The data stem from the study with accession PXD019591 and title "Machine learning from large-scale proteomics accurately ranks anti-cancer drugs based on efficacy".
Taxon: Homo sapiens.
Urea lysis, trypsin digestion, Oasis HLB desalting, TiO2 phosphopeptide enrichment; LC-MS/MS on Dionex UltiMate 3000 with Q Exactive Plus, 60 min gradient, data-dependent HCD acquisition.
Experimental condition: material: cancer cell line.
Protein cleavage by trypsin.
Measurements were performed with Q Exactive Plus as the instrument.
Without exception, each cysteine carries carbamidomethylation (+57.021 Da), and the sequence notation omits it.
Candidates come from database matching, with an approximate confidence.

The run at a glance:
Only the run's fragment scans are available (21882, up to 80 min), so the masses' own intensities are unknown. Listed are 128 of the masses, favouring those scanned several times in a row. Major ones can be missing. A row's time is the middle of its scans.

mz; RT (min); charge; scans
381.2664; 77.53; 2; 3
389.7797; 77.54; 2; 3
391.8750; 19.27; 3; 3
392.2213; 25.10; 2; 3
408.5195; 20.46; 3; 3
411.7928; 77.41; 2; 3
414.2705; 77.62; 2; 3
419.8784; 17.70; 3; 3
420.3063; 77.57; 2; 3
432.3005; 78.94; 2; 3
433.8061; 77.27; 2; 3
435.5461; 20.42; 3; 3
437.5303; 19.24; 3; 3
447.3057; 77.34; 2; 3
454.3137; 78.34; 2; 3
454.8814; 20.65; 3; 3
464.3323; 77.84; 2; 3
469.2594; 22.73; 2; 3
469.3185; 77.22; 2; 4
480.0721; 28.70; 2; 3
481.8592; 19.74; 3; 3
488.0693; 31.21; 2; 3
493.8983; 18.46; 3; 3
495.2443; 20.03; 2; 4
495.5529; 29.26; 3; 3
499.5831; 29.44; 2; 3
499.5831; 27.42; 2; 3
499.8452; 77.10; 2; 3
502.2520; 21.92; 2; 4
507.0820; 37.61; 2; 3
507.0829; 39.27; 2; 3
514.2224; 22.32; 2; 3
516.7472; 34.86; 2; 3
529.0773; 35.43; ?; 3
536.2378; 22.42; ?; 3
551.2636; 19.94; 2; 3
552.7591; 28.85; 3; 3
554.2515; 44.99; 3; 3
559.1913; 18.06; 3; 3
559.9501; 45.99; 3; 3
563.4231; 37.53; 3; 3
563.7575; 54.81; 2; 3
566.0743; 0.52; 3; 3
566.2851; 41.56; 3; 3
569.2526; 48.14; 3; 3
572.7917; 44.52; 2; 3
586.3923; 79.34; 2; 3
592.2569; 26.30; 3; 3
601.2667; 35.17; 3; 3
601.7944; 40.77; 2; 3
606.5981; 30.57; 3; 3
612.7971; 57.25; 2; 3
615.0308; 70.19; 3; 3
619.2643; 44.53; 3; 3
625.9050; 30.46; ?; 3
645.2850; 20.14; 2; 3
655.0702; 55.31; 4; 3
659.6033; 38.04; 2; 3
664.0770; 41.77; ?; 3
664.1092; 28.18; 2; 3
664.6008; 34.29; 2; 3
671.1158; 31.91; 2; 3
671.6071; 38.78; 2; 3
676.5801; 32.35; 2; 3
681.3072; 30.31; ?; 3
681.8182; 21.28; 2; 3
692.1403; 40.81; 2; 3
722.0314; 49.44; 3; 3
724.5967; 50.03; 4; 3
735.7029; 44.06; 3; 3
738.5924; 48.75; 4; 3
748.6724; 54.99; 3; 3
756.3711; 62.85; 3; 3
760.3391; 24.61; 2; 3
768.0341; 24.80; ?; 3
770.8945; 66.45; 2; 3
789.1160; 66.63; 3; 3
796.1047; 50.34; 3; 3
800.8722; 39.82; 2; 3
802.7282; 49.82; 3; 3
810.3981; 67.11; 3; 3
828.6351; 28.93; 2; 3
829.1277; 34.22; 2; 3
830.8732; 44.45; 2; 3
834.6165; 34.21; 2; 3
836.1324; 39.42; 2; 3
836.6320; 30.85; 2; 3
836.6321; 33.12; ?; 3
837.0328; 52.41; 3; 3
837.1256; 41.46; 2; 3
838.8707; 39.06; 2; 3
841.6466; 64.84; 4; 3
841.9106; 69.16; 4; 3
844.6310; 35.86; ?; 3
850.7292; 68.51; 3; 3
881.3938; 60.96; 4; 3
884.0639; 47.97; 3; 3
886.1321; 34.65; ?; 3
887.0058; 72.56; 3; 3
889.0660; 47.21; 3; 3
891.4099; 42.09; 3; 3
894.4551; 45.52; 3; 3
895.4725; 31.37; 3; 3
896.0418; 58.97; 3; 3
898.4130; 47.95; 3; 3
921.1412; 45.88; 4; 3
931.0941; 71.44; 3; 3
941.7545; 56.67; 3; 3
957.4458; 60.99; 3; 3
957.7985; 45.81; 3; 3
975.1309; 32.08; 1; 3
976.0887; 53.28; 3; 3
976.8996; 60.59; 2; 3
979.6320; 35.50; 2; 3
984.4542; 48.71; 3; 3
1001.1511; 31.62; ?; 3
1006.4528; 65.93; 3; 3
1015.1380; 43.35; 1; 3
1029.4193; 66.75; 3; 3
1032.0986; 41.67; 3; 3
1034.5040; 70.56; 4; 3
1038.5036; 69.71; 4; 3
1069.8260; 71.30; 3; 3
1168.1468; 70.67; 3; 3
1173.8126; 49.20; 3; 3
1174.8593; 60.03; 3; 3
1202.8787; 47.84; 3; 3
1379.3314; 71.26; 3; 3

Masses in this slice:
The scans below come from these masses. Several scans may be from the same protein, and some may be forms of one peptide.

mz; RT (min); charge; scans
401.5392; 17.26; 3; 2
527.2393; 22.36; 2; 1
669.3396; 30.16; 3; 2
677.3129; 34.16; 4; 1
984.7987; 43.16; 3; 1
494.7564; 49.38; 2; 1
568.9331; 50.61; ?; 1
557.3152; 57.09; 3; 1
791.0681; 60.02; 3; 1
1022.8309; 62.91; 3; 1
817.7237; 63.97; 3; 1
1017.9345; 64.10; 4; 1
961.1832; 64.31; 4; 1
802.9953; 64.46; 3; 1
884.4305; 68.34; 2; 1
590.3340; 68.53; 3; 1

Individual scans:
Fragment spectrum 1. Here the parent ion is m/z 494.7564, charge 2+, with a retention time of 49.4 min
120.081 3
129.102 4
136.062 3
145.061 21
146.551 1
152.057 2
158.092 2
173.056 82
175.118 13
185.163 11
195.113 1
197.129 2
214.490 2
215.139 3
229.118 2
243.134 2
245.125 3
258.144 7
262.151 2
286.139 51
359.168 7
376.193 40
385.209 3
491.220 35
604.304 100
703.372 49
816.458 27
Fragment ions: 175.118 [y1 +R], 262.151 [y2 +S], 376.193 [y3 +N], 491.220 [y4 +D], 604.304 [y5 +L], 703.372 [y6 +V], 816.458 [y7 +L], 173.056 [b1 +[Carbamyl]-E], 286.139 [b2 +L], 385.209 [b3 +V], 158.092 [y1-NH3], 245.125 [y2-NH3], 359.168 [y3-NH3], 145.061 [a1], 258.144 [a2], 229.118 [internal LD]
Peptide matches:
- [Carbamyl]-ELVLDNSR | high
Protein: Acidic leucine-rich nuclear phosphoprotein 32 family member A (ANP32A, P39687)

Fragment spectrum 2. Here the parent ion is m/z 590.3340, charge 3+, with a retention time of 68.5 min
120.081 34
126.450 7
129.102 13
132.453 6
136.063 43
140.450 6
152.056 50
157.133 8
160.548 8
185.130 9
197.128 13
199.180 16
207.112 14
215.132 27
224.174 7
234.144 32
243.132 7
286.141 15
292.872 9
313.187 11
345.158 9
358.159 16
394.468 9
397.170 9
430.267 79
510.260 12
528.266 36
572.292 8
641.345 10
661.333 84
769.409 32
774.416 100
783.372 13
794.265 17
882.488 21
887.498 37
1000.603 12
Fragment ions: 234.144 [y2 +SK], 430.267 [y4 +PV], 661.333 [y6 +AC], 774.416 [y7 +L], 887.498 [y8 +L], 243.132 [b2 +LE], 358.159 [b3 +D], 528.266 [b5 +VA], 641.345 [b6 +L], 769.409 [b7 +Q], 882.488 [b8 +I], 129.102 [y1-H2O], 572.292 [y5-H2O], 510.260 [b5-H2O], 157.133 [internal AL-CO], 185.130 [internal AL], 197.128 [internal PV], 286.141 [internal DVA], 313.187 [internal ALQ], 345.158 [internal LAC]
Peptide matches:
- LEDVALQILLACPVSK | very high
Protein: Leucine-rich PPR motif-containing protein, mitochondrial (LRPPRC, P42704)

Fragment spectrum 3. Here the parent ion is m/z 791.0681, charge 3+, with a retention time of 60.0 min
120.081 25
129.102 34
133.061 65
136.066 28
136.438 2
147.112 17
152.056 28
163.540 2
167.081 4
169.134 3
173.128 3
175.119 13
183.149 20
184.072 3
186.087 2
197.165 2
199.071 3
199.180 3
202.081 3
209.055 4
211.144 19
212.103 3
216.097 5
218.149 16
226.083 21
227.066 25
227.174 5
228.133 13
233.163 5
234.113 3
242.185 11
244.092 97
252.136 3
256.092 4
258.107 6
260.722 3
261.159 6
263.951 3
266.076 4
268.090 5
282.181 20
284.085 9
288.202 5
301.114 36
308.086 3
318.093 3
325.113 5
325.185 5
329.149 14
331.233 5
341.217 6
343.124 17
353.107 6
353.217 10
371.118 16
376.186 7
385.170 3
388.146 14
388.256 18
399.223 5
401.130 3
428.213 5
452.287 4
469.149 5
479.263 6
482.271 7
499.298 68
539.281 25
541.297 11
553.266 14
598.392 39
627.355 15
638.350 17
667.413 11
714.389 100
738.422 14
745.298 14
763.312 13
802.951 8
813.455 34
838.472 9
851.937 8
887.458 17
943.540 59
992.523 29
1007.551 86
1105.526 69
Fragment ions: 147.112 [y1 +K], 218.149 [y2 +A], 331.233 [y3 +L], 388.256 [y4 +G], 598.392 [y6 +PL], 1105.526 [y10], 553.266 [y10++], 851.937 [y16++], 887.458 [y17++ +A], 992.523 [y19++ +PL], 244.092 [b2 +DQ], 301.114 [b3 +G], 388.146 [b4 +S], 129.102 [y1-H2O], 667.413 [y7-H3PO4], 1007.551 [y10-H3PO4], 714.389 [y13-H2O++], 802.951 [y16-H3PO4++], 838.472 [y17-H3PO4++], 943.540 [y19-H3PO4++], 226.083 [b2-H2O], 227.066 [b2-NH3], 284.085 [b3-NH3], 371.118 [b4-NH3], 216.097 [a2], 183.149 [internal PL-CO], 186.087 [internal QG], 211.144 [internal PL], 242.185 [internal LK], 258.107 [internal AAD], 282.181 [internal PLA], 353.217 [internal PLAA], 399.223 [internal ADVL], 452.287 [internal PLGLA], 539.281 [internal PLAAAD]
Peptide matches:
- DQGSPLAAADVLKPQDS[Phospho]PLGLAK | very high
Protein: Iroquois-class homeodomain protein IRX-1 (IRX1, P78414)

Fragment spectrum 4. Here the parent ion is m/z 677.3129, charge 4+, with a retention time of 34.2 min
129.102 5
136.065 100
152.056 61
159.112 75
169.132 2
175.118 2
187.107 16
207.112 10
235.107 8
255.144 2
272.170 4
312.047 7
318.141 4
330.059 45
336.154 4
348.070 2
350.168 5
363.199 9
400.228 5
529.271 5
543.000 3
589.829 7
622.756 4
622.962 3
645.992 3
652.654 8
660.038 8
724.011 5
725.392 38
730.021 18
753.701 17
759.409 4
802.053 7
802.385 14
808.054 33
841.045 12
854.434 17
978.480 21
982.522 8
Fragment ions: 175.118 [y1 +R], 272.170 [y2 +P], 400.228 [y3 +Q], 529.271 [y4 +E], 725.392 [y6 +PV], 363.199 [y6++], 854.434 [y7 +E], 982.522 [y8 +K], 589.829 [y10++ +PV], 187.107 [b2 +SV], 350.168 [b3 +Y], 255.144 [y2-NH3], 759.409 [y13-H3PO4++], 978.480 [y17-H3PO4++], 159.112 [a2], 318.141 [internal YAT-H2O], 336.154 [internal YAT]
Peptide matches:
- SVYATMGDHENRS[Phospho]PVKEPVEQPR | very high
Protein: Msx2-interacting protein (SPEN, Q96T58)

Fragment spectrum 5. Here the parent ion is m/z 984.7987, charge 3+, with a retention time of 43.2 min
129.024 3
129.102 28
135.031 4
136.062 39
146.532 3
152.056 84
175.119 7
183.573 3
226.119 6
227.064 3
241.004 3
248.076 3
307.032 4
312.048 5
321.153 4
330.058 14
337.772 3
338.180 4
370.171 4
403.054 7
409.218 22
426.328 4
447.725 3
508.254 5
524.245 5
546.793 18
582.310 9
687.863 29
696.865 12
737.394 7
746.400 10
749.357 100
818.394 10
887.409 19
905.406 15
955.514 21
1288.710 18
Fragment ions: 175.119 [y1 +R], 338.180 [y2 +Y], 409.218 [y3 +A], 524.245 [y4 +D], 749.357 [y6 +PQ], 955.514 [b9], 546.793 [b10++ +H], 582.310 [b11++ +A], 696.865 [b13++ +QT], 746.400 [b14++ +V], 321.153 [y2-NH3], 905.406 [y8-H3PO4], 226.119 [b2-NH3], 687.863 [b13-H2O++], 737.394 [b14-H2O++]
Peptide matches:
- KNQTALDALHAQTVSQTAASS[Phospho]PQDAYR | moderate
- KNQTALDALHAQTVSQTAAS[Phospho]SPQDAYR | very low
Localization is not certain.
Protein: Histone-lysine N-methyltransferase, H3 lysine-79 specific (DOT1L, Q8TEK3)

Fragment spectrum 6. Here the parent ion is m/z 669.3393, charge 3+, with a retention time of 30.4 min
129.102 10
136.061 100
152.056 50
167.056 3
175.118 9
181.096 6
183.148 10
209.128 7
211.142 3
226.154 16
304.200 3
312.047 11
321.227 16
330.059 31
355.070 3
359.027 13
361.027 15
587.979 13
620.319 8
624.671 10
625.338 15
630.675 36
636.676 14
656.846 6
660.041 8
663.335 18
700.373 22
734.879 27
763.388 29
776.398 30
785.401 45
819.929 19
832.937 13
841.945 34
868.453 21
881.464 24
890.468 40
Fragment ions: -
Peptide matches: unassigned

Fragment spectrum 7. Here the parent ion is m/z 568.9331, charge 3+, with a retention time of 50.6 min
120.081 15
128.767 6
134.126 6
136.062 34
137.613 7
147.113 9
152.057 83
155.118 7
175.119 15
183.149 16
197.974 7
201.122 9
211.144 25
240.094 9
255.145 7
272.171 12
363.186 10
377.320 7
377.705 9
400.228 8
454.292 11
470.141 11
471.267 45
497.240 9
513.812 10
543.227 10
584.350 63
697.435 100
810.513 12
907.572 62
Fragment ions: 175.119 [y1 +R], 272.171 [y2 +P], 400.228 [y3 +Q], 471.267 [y4 +A], 584.350 [y5 +L], 697.435 [y6 +L], 810.513 [y7 +L], 907.572 [y8 +P], 454.292 [y8++], 255.145 [y2-NH3], 183.149 [internal PL-CO], 211.144 [internal PL]
Peptide matches:
- SS[Phospho]T[Phospho]PQHPLLLAQPR | low
- S[Phospho]ST[Phospho]PQHPLLLAQPR | very low
- S[Phospho]S[Phospho]TPQHPLLLAQPR | very low
Localization is not certain.
Protein: Histone-lysine N-methyltransferase, H3 lysine-79 specific (DOT1L, Q8TEK3)

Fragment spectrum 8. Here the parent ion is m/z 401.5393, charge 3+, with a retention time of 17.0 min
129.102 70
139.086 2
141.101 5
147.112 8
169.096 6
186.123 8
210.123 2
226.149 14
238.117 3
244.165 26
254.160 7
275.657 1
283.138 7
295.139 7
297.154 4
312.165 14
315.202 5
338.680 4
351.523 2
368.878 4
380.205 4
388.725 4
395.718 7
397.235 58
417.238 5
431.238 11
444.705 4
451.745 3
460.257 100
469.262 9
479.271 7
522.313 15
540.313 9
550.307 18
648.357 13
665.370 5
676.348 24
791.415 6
Fragment ions: 147.112 [y1 +K], 244.165 [y2 +P], 315.202 [y3 +A], 540.313 [y5 +PQ], 397.235 [y7++ +PR], 186.123 [b2 +GK], 444.705 [b8++], 129.102 [y1-H2O], 388.725 [y7-NH3++], 460.257 [y9-H3PO4++], 169.096 [b2-NH3], 312.165 [b4-H3PO4], 395.718 [b8-H3PO4++], 431.238 [b9-H3PO4++], 368.878 [precursor-H3PO4+++], 254.160 [internal PR], 297.154 [internal PQA], 479.271 [internal PRPQ], 550.307 [internal PRPQA]
Peptide matches:
- GKGS[Phospho]PRPQAPK | very high
Protein: Nucleolar and coiled-body phosphoprotein 1 (NOLC1, Q14978)

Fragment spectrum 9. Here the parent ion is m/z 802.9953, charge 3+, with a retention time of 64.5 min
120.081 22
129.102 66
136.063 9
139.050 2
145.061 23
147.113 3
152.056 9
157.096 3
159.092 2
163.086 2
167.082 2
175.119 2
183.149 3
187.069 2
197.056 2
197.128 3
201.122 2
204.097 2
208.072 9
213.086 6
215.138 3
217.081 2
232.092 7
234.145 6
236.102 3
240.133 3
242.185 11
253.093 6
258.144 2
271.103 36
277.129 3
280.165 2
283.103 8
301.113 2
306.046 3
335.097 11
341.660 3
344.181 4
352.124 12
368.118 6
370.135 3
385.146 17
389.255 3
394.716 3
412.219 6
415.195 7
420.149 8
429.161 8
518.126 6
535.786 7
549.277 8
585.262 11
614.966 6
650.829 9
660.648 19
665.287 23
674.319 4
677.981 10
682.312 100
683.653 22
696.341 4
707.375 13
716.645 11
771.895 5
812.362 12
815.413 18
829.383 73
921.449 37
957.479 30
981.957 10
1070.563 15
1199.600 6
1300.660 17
Fragment ions: 271.103 [y2 +HD], 385.146 [y3 +N], 585.262 [y5 +SI], 682.312 [y6 +P], 341.660 [y6++], 829.383 [y7 +F], 415.195 [y7++], 957.479 [y8 +K], 1070.563 [y9 +L], 535.786 [y9++], 1199.600 [y10 +E], 1300.660 [y11 +T], 650.829 [y11++], 707.375 [y12++ +I], 771.895 [y13++ +E], 815.413 [y14++ +S], 921.449 [y16++ +PD], 145.061 [b2 +SG], 232.092 [b3 +S], 253.093 [y2-H2O], 368.118 [y3-NH3], 665.287 [y6-NH3], 812.362 [y7-NH3], 301.113 [b4-H3PO4], 204.097 [a3], 197.128 [internal IT-H2O], 201.122 [internal SI], 213.086 [internal PD], 215.138 [internal IT], 217.081 [internal SE], 242.185 [internal LK], 344.181 [internal EIT], 389.255 [internal LKF], 412.219 [internal PSIN], 429.161 [internal PDSE], 549.277 [internal PSINH], 120.081 [F immonium]
Peptide matches:
- SGSS[Phospho]S[Phospho]PDSEITELKFPSINHD | moderate
- SGS[Phospho]SS[Phospho]PDSEITELKFPSINHD | very low
Localization is not certain.
Protein: CTP synthase 1 (CTPS1, P17812)

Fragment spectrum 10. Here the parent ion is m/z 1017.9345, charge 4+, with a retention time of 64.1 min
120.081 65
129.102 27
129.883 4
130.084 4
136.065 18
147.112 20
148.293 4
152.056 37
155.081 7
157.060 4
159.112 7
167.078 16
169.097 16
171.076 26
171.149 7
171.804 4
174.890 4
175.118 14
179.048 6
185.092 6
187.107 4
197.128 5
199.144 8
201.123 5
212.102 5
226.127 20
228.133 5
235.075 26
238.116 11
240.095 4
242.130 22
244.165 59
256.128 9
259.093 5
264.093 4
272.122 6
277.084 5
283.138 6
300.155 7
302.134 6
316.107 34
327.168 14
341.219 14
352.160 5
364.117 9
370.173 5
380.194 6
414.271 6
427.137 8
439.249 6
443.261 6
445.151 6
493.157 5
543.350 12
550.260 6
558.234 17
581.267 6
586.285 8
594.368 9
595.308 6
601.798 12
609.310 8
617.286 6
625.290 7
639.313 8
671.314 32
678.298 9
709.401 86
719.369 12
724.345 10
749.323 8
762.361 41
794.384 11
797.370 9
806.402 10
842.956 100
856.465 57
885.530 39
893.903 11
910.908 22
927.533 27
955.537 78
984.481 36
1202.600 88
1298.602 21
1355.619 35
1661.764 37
Fragment ions: 147.112 [y1 +K], 543.350 [y5], 885.530 [y7 +WR], 443.261 [y7++], 594.368 [b5], 709.401 [b6 +D], 856.465 [b7 +F], 955.537 [b8 +V], 595.308 [b10++ +SM[Oxidation]], 724.345 [b12++ +EE], 129.102 [y1-H2O], 341.219 [y6-H2O++], 910.908 [y15-H3PO4++], 927.533 [a8], 364.117 [internal SM[Oxidation]E], 493.157 [internal SM[Oxidation]EE], 120.081 [F immonium]
Peptide matches:
- NRPLLDFVSM[Oxidation]EELNDMDDYDS[Phospho]EDDNDWRPTVVK | low
- NRPLLDFVSM[Oxidation]EELNDMDDY[Phospho]DSEDDNDWRPTVVK | very low
Localization is not certain.
Protein: PHD finger protein 14 (PHF14, O94880)

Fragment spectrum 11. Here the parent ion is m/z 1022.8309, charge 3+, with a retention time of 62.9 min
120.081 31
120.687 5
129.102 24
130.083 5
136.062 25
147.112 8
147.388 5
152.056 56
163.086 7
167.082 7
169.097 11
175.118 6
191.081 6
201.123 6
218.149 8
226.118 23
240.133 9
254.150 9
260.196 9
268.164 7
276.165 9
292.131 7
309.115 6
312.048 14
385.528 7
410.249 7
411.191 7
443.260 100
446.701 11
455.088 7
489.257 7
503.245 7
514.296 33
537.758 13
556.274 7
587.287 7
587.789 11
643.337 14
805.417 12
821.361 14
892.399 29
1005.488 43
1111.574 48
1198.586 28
Fragment ions: 147.112 [y1 +K], 218.149 [y2 +A], 443.260 [y4 +PQ], 514.296 [y5 +A], 643.337 [y6 +E], 1111.574 [y10], 1198.586 [y11 +S], 821.361 [b7], 411.191 [b7++], 892.399 [b8 +A], 446.701 [b8++], 1005.488 [b9 +I], 503.245 [b9++], 129.102 [y1-H2O], 201.123 [y2-NH3], 410.249 [b4-H3PO4], 537.758 [b10-H2O++], 587.287 [b11-H2O++], 587.789 [b11-NH3++], 169.097 [internal AP], 226.118 [internal PQ]
Peptide matches:
- RLS[Phospho]AQGQAISVVGSLSSM[Oxidation]SPLEEEAPQAK | high
Protein: Symplekin (SYMPK, Q92797)

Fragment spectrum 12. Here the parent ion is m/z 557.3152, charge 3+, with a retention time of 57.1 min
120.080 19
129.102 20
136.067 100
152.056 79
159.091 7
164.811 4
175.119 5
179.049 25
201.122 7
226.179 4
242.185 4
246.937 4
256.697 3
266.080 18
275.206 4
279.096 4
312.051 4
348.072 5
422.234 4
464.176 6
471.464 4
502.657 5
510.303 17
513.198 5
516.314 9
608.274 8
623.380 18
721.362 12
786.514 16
Fragment ions: 275.206 [y2 +KK], 786.514 [y7], 608.274 [b6], 721.362 [b7 +L], 129.102 [y1-H2O], 510.303 [b6-H3PO4], 623.380 [b7-H3PO4]
Peptide matches:
- KGS[Phospho]LAALYDLAVLKK | high
Protein: Nuclear factor related to kappa-B-binding protein (NFRKB, Q6P4R8)

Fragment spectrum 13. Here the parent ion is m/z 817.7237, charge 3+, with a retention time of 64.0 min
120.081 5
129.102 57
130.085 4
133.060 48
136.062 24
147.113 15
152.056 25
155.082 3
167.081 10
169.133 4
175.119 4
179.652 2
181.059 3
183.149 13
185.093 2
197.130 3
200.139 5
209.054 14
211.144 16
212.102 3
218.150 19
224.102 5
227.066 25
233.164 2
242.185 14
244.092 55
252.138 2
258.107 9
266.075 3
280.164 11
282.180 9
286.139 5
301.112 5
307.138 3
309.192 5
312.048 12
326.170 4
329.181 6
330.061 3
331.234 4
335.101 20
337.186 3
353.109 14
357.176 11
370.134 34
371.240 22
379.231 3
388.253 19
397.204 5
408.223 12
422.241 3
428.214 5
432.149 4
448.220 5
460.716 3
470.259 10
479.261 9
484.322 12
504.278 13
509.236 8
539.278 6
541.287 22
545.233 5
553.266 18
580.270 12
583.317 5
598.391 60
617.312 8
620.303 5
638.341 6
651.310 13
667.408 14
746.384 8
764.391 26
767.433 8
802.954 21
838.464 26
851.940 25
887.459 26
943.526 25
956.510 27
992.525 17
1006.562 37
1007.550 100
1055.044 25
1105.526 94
Against scan 3, the neutral mass is about 79.97 Da heavier. Shared peaks include scan 3's y3, y4, y6, y10, y10++, y16++, y17++ and y19++.
Fragment ions: 147.113 [y1 +K], 218.150 [y2 +A], 331.234 [y3 +L], 388.253 [y4 +G], 598.391 [y6 +PL], 1105.526 [y10], 553.266 [y10++], 617.312 [y11++ +K], 851.940 [y16++], 887.459 [y17++ +A], 992.525 [y19++ +PL], 244.092 [b2 +DQ], 301.112 [b3 +G], 129.102 [y1-H2O], 130.085 [y1-NH3], 200.139 [y2-H2O], 667.408 [y7-H3PO4], 1007.550 [y10-H3PO4], 504.278 [y10-H3PO4++], 767.433 [y15-H3PO4++], 802.954 [y16-H3PO4++], 838.464 [y17-H3PO4++], 227.066 [b2-NH3], 370.134 [b4-H3PO4], 580.270 [b6-H3PO4], 651.310 [b7-H3PO4], 183.149 [internal PL-CO], 211.144 [internal PL], 242.185 [internal LK], 258.107 [internal AAD], 282.180 [internal PLA], 286.139 [internal ADV], 357.176 [internal AADV], 539.278 [internal PLAAAD]
Peptide matches:
- DQGS[Phospho]PLAAADVLKPQDS[Phospho]PLGLAK | very high
Protein: Iroquois-class homeodomain protein IRX-1 (IRX1, P78414)

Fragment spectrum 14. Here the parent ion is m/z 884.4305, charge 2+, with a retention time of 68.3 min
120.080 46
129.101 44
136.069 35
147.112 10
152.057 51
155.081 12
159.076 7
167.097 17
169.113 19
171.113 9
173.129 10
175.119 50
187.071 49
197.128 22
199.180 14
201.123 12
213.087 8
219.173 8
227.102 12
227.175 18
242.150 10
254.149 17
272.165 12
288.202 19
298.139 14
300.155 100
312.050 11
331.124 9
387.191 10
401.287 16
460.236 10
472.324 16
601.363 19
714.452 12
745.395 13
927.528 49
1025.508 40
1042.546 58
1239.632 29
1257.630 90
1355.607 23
Fragment ions: 175.119 [y1 +R], 288.202 [y2 +L], 401.287 [y3 +L], 472.324 [y4 +A], 601.363 [y5 +E], 714.452 [y6 +L], 1025.508 [y9 +GSS[Phospho]], 1355.607 [y12 +SQD], 187.071 [b2 +EG], 300.155 [b3 +L], 927.528 [y9-H3PO4], 1042.546 [y10-H3PO4], 1257.630 [y12-H3PO4], 159.076 [a2], 272.165 [a3], 171.113 [internal GL], 173.129 [internal IS-CO], 199.180 [internal LI-CO], 201.123 [internal IS], 227.175 [internal LI], 331.124 [internal SQD]
Peptide matches:
- EGLISQDGSS[Phospho]LEALLR | low
- EGLISQDGS[Phospho]SLEALLR | low
Localization is not certain.
Protein: Zinc finger protein ubi-d4 (DPF2, Q92785)

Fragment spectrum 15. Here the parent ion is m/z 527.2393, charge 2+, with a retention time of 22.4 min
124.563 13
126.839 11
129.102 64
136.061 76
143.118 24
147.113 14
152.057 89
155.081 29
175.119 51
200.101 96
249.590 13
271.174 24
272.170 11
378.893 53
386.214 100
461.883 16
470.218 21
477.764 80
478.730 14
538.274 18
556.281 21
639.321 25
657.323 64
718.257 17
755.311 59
Fragment ions: 175.119 [y1 +R], 386.214 [y3 +PN], 755.311 [y6 +TST[Phospho]], 200.101 [b3 +AGA], 556.281 [y5-H3PO4], 657.323 [y6-H3PO4]
Peptide matches:
- AGAVTST[Phospho]PNR | low
- AGAVTS[Phospho]TPNR | very low
Localization is not certain.
Protein: Protein phosphatase 1H (PPM1H, Q9ULR3)

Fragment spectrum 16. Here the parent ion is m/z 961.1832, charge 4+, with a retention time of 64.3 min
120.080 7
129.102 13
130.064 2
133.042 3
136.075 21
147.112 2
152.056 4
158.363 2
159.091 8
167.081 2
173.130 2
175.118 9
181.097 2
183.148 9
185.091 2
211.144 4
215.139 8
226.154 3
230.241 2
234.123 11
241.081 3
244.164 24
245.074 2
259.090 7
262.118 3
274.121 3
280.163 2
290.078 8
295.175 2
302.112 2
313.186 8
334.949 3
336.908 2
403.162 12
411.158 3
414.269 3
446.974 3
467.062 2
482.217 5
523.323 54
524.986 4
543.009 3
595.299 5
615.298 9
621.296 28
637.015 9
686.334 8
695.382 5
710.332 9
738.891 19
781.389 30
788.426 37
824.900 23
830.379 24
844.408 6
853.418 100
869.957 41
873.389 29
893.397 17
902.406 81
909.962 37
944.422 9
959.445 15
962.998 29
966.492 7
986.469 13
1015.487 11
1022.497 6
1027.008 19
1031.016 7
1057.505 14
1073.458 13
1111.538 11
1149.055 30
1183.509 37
Fragment ions: 147.112 [y1 +K], 244.164 [y2 +P], 411.158 [y3 +S[Phospho]], 621.296 [y5 +PL], 830.379 [y14++], 902.406 [y16++ +GS], 1015.487 [y18++ +LL], 615.298 [b5], 686.334 [b6 +A], 944.422 [b8 +EE], 1073.458 [b9 +E], 129.102 [y1-H2O], 226.154 [y2-H2O], 313.186 [y3-H3PO4], 523.323 [y5-H3PO4], 781.389 [y14-H3PO4++], 824.900 [y15-H3PO4++], 853.418 [y16-H3PO4++], 893.397 [y16-H2O++], 909.962 [y17-H3PO4++], 966.492 [y18-H3PO4++], 1031.016 [y19-H3PO4++], 167.081 [internal SP-H2O], 183.148 [internal PL-CO], 185.091 [internal SP], 211.144 [internal PL], 241.081 [internal EE-H2O], 245.074 [internal ED], 259.090 [internal EE], 274.121 [internal LC], 290.078 [internal CE], 403.162 [internal LCE], 133.042 [C(cam) immonium], 136.075 [Y immonium]
Peptide matches:
- KEDLEAEEEYSSLCELLGSPEQRPGMQDPLS[Phospho]PK | high
Protein: Retinoic acid-induced protein 1 (RAI1, Q7Z5J4)

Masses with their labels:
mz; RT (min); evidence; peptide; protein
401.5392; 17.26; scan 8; GKGS[Phospho]PRPQAPK; NOLC1
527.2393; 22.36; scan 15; AGAVTST[Phospho]PNR (site uncertain); PPM1H
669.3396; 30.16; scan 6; unknown; -
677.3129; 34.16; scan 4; SVYATMGDHENRS[Phospho]PVKEPVEQPR; SPEN
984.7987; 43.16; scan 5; KNQTALDALHAQTVSQTAASS[Phospho]PQDAYR (site uncertain); DOT1L
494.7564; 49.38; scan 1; [Carbamyl]-ELVLDNSR; ANP32A
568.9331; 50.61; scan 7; SS[Phospho]T[Phospho]PQHPLLLAQPR (site uncertain); DOT1L
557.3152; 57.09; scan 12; KGS[Phospho]LAALYDLAVLKK; NFRKB
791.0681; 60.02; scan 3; DQGSPLAAADVLKPQDS[Phospho]PLGLAK; IRX1
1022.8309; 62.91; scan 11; RLS[Phospho]AQGQAISVVGSLSSM[Oxidation]SPLEEEAPQAK; SYMPK
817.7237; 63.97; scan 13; DQGS[Phospho]PLAAADVLKPQDS[Phospho]PLGLAK; IRX1
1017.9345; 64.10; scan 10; NRPLLDFVSM[Oxidation]EELNDMDDYDS[Phospho]EDDNDWRPTVVK (site uncertain); PHF14
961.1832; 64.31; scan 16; KEDLEAEEEYSSLCELLGSPEQRPGMQDPLS[Phospho]PK; RAI1
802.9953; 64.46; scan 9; SGSS[Phospho]S[Phospho]PDSEITELKFPSINHD (site uncertain); CTPS1
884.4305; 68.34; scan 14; EGLISQDGSS[Phospho]LEALLR (site uncertain); DPF2
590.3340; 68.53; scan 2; LEDVALQILLACPVSK; LRPPRC

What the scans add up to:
- Scans 5 and 7: 2 peptides of Histone-lysine N-methyltransferase, H3 lysine-79 specific (DOT1L, Q8TEK3). These scans cover residues 428-454 and 982-995 of its 1537 residues.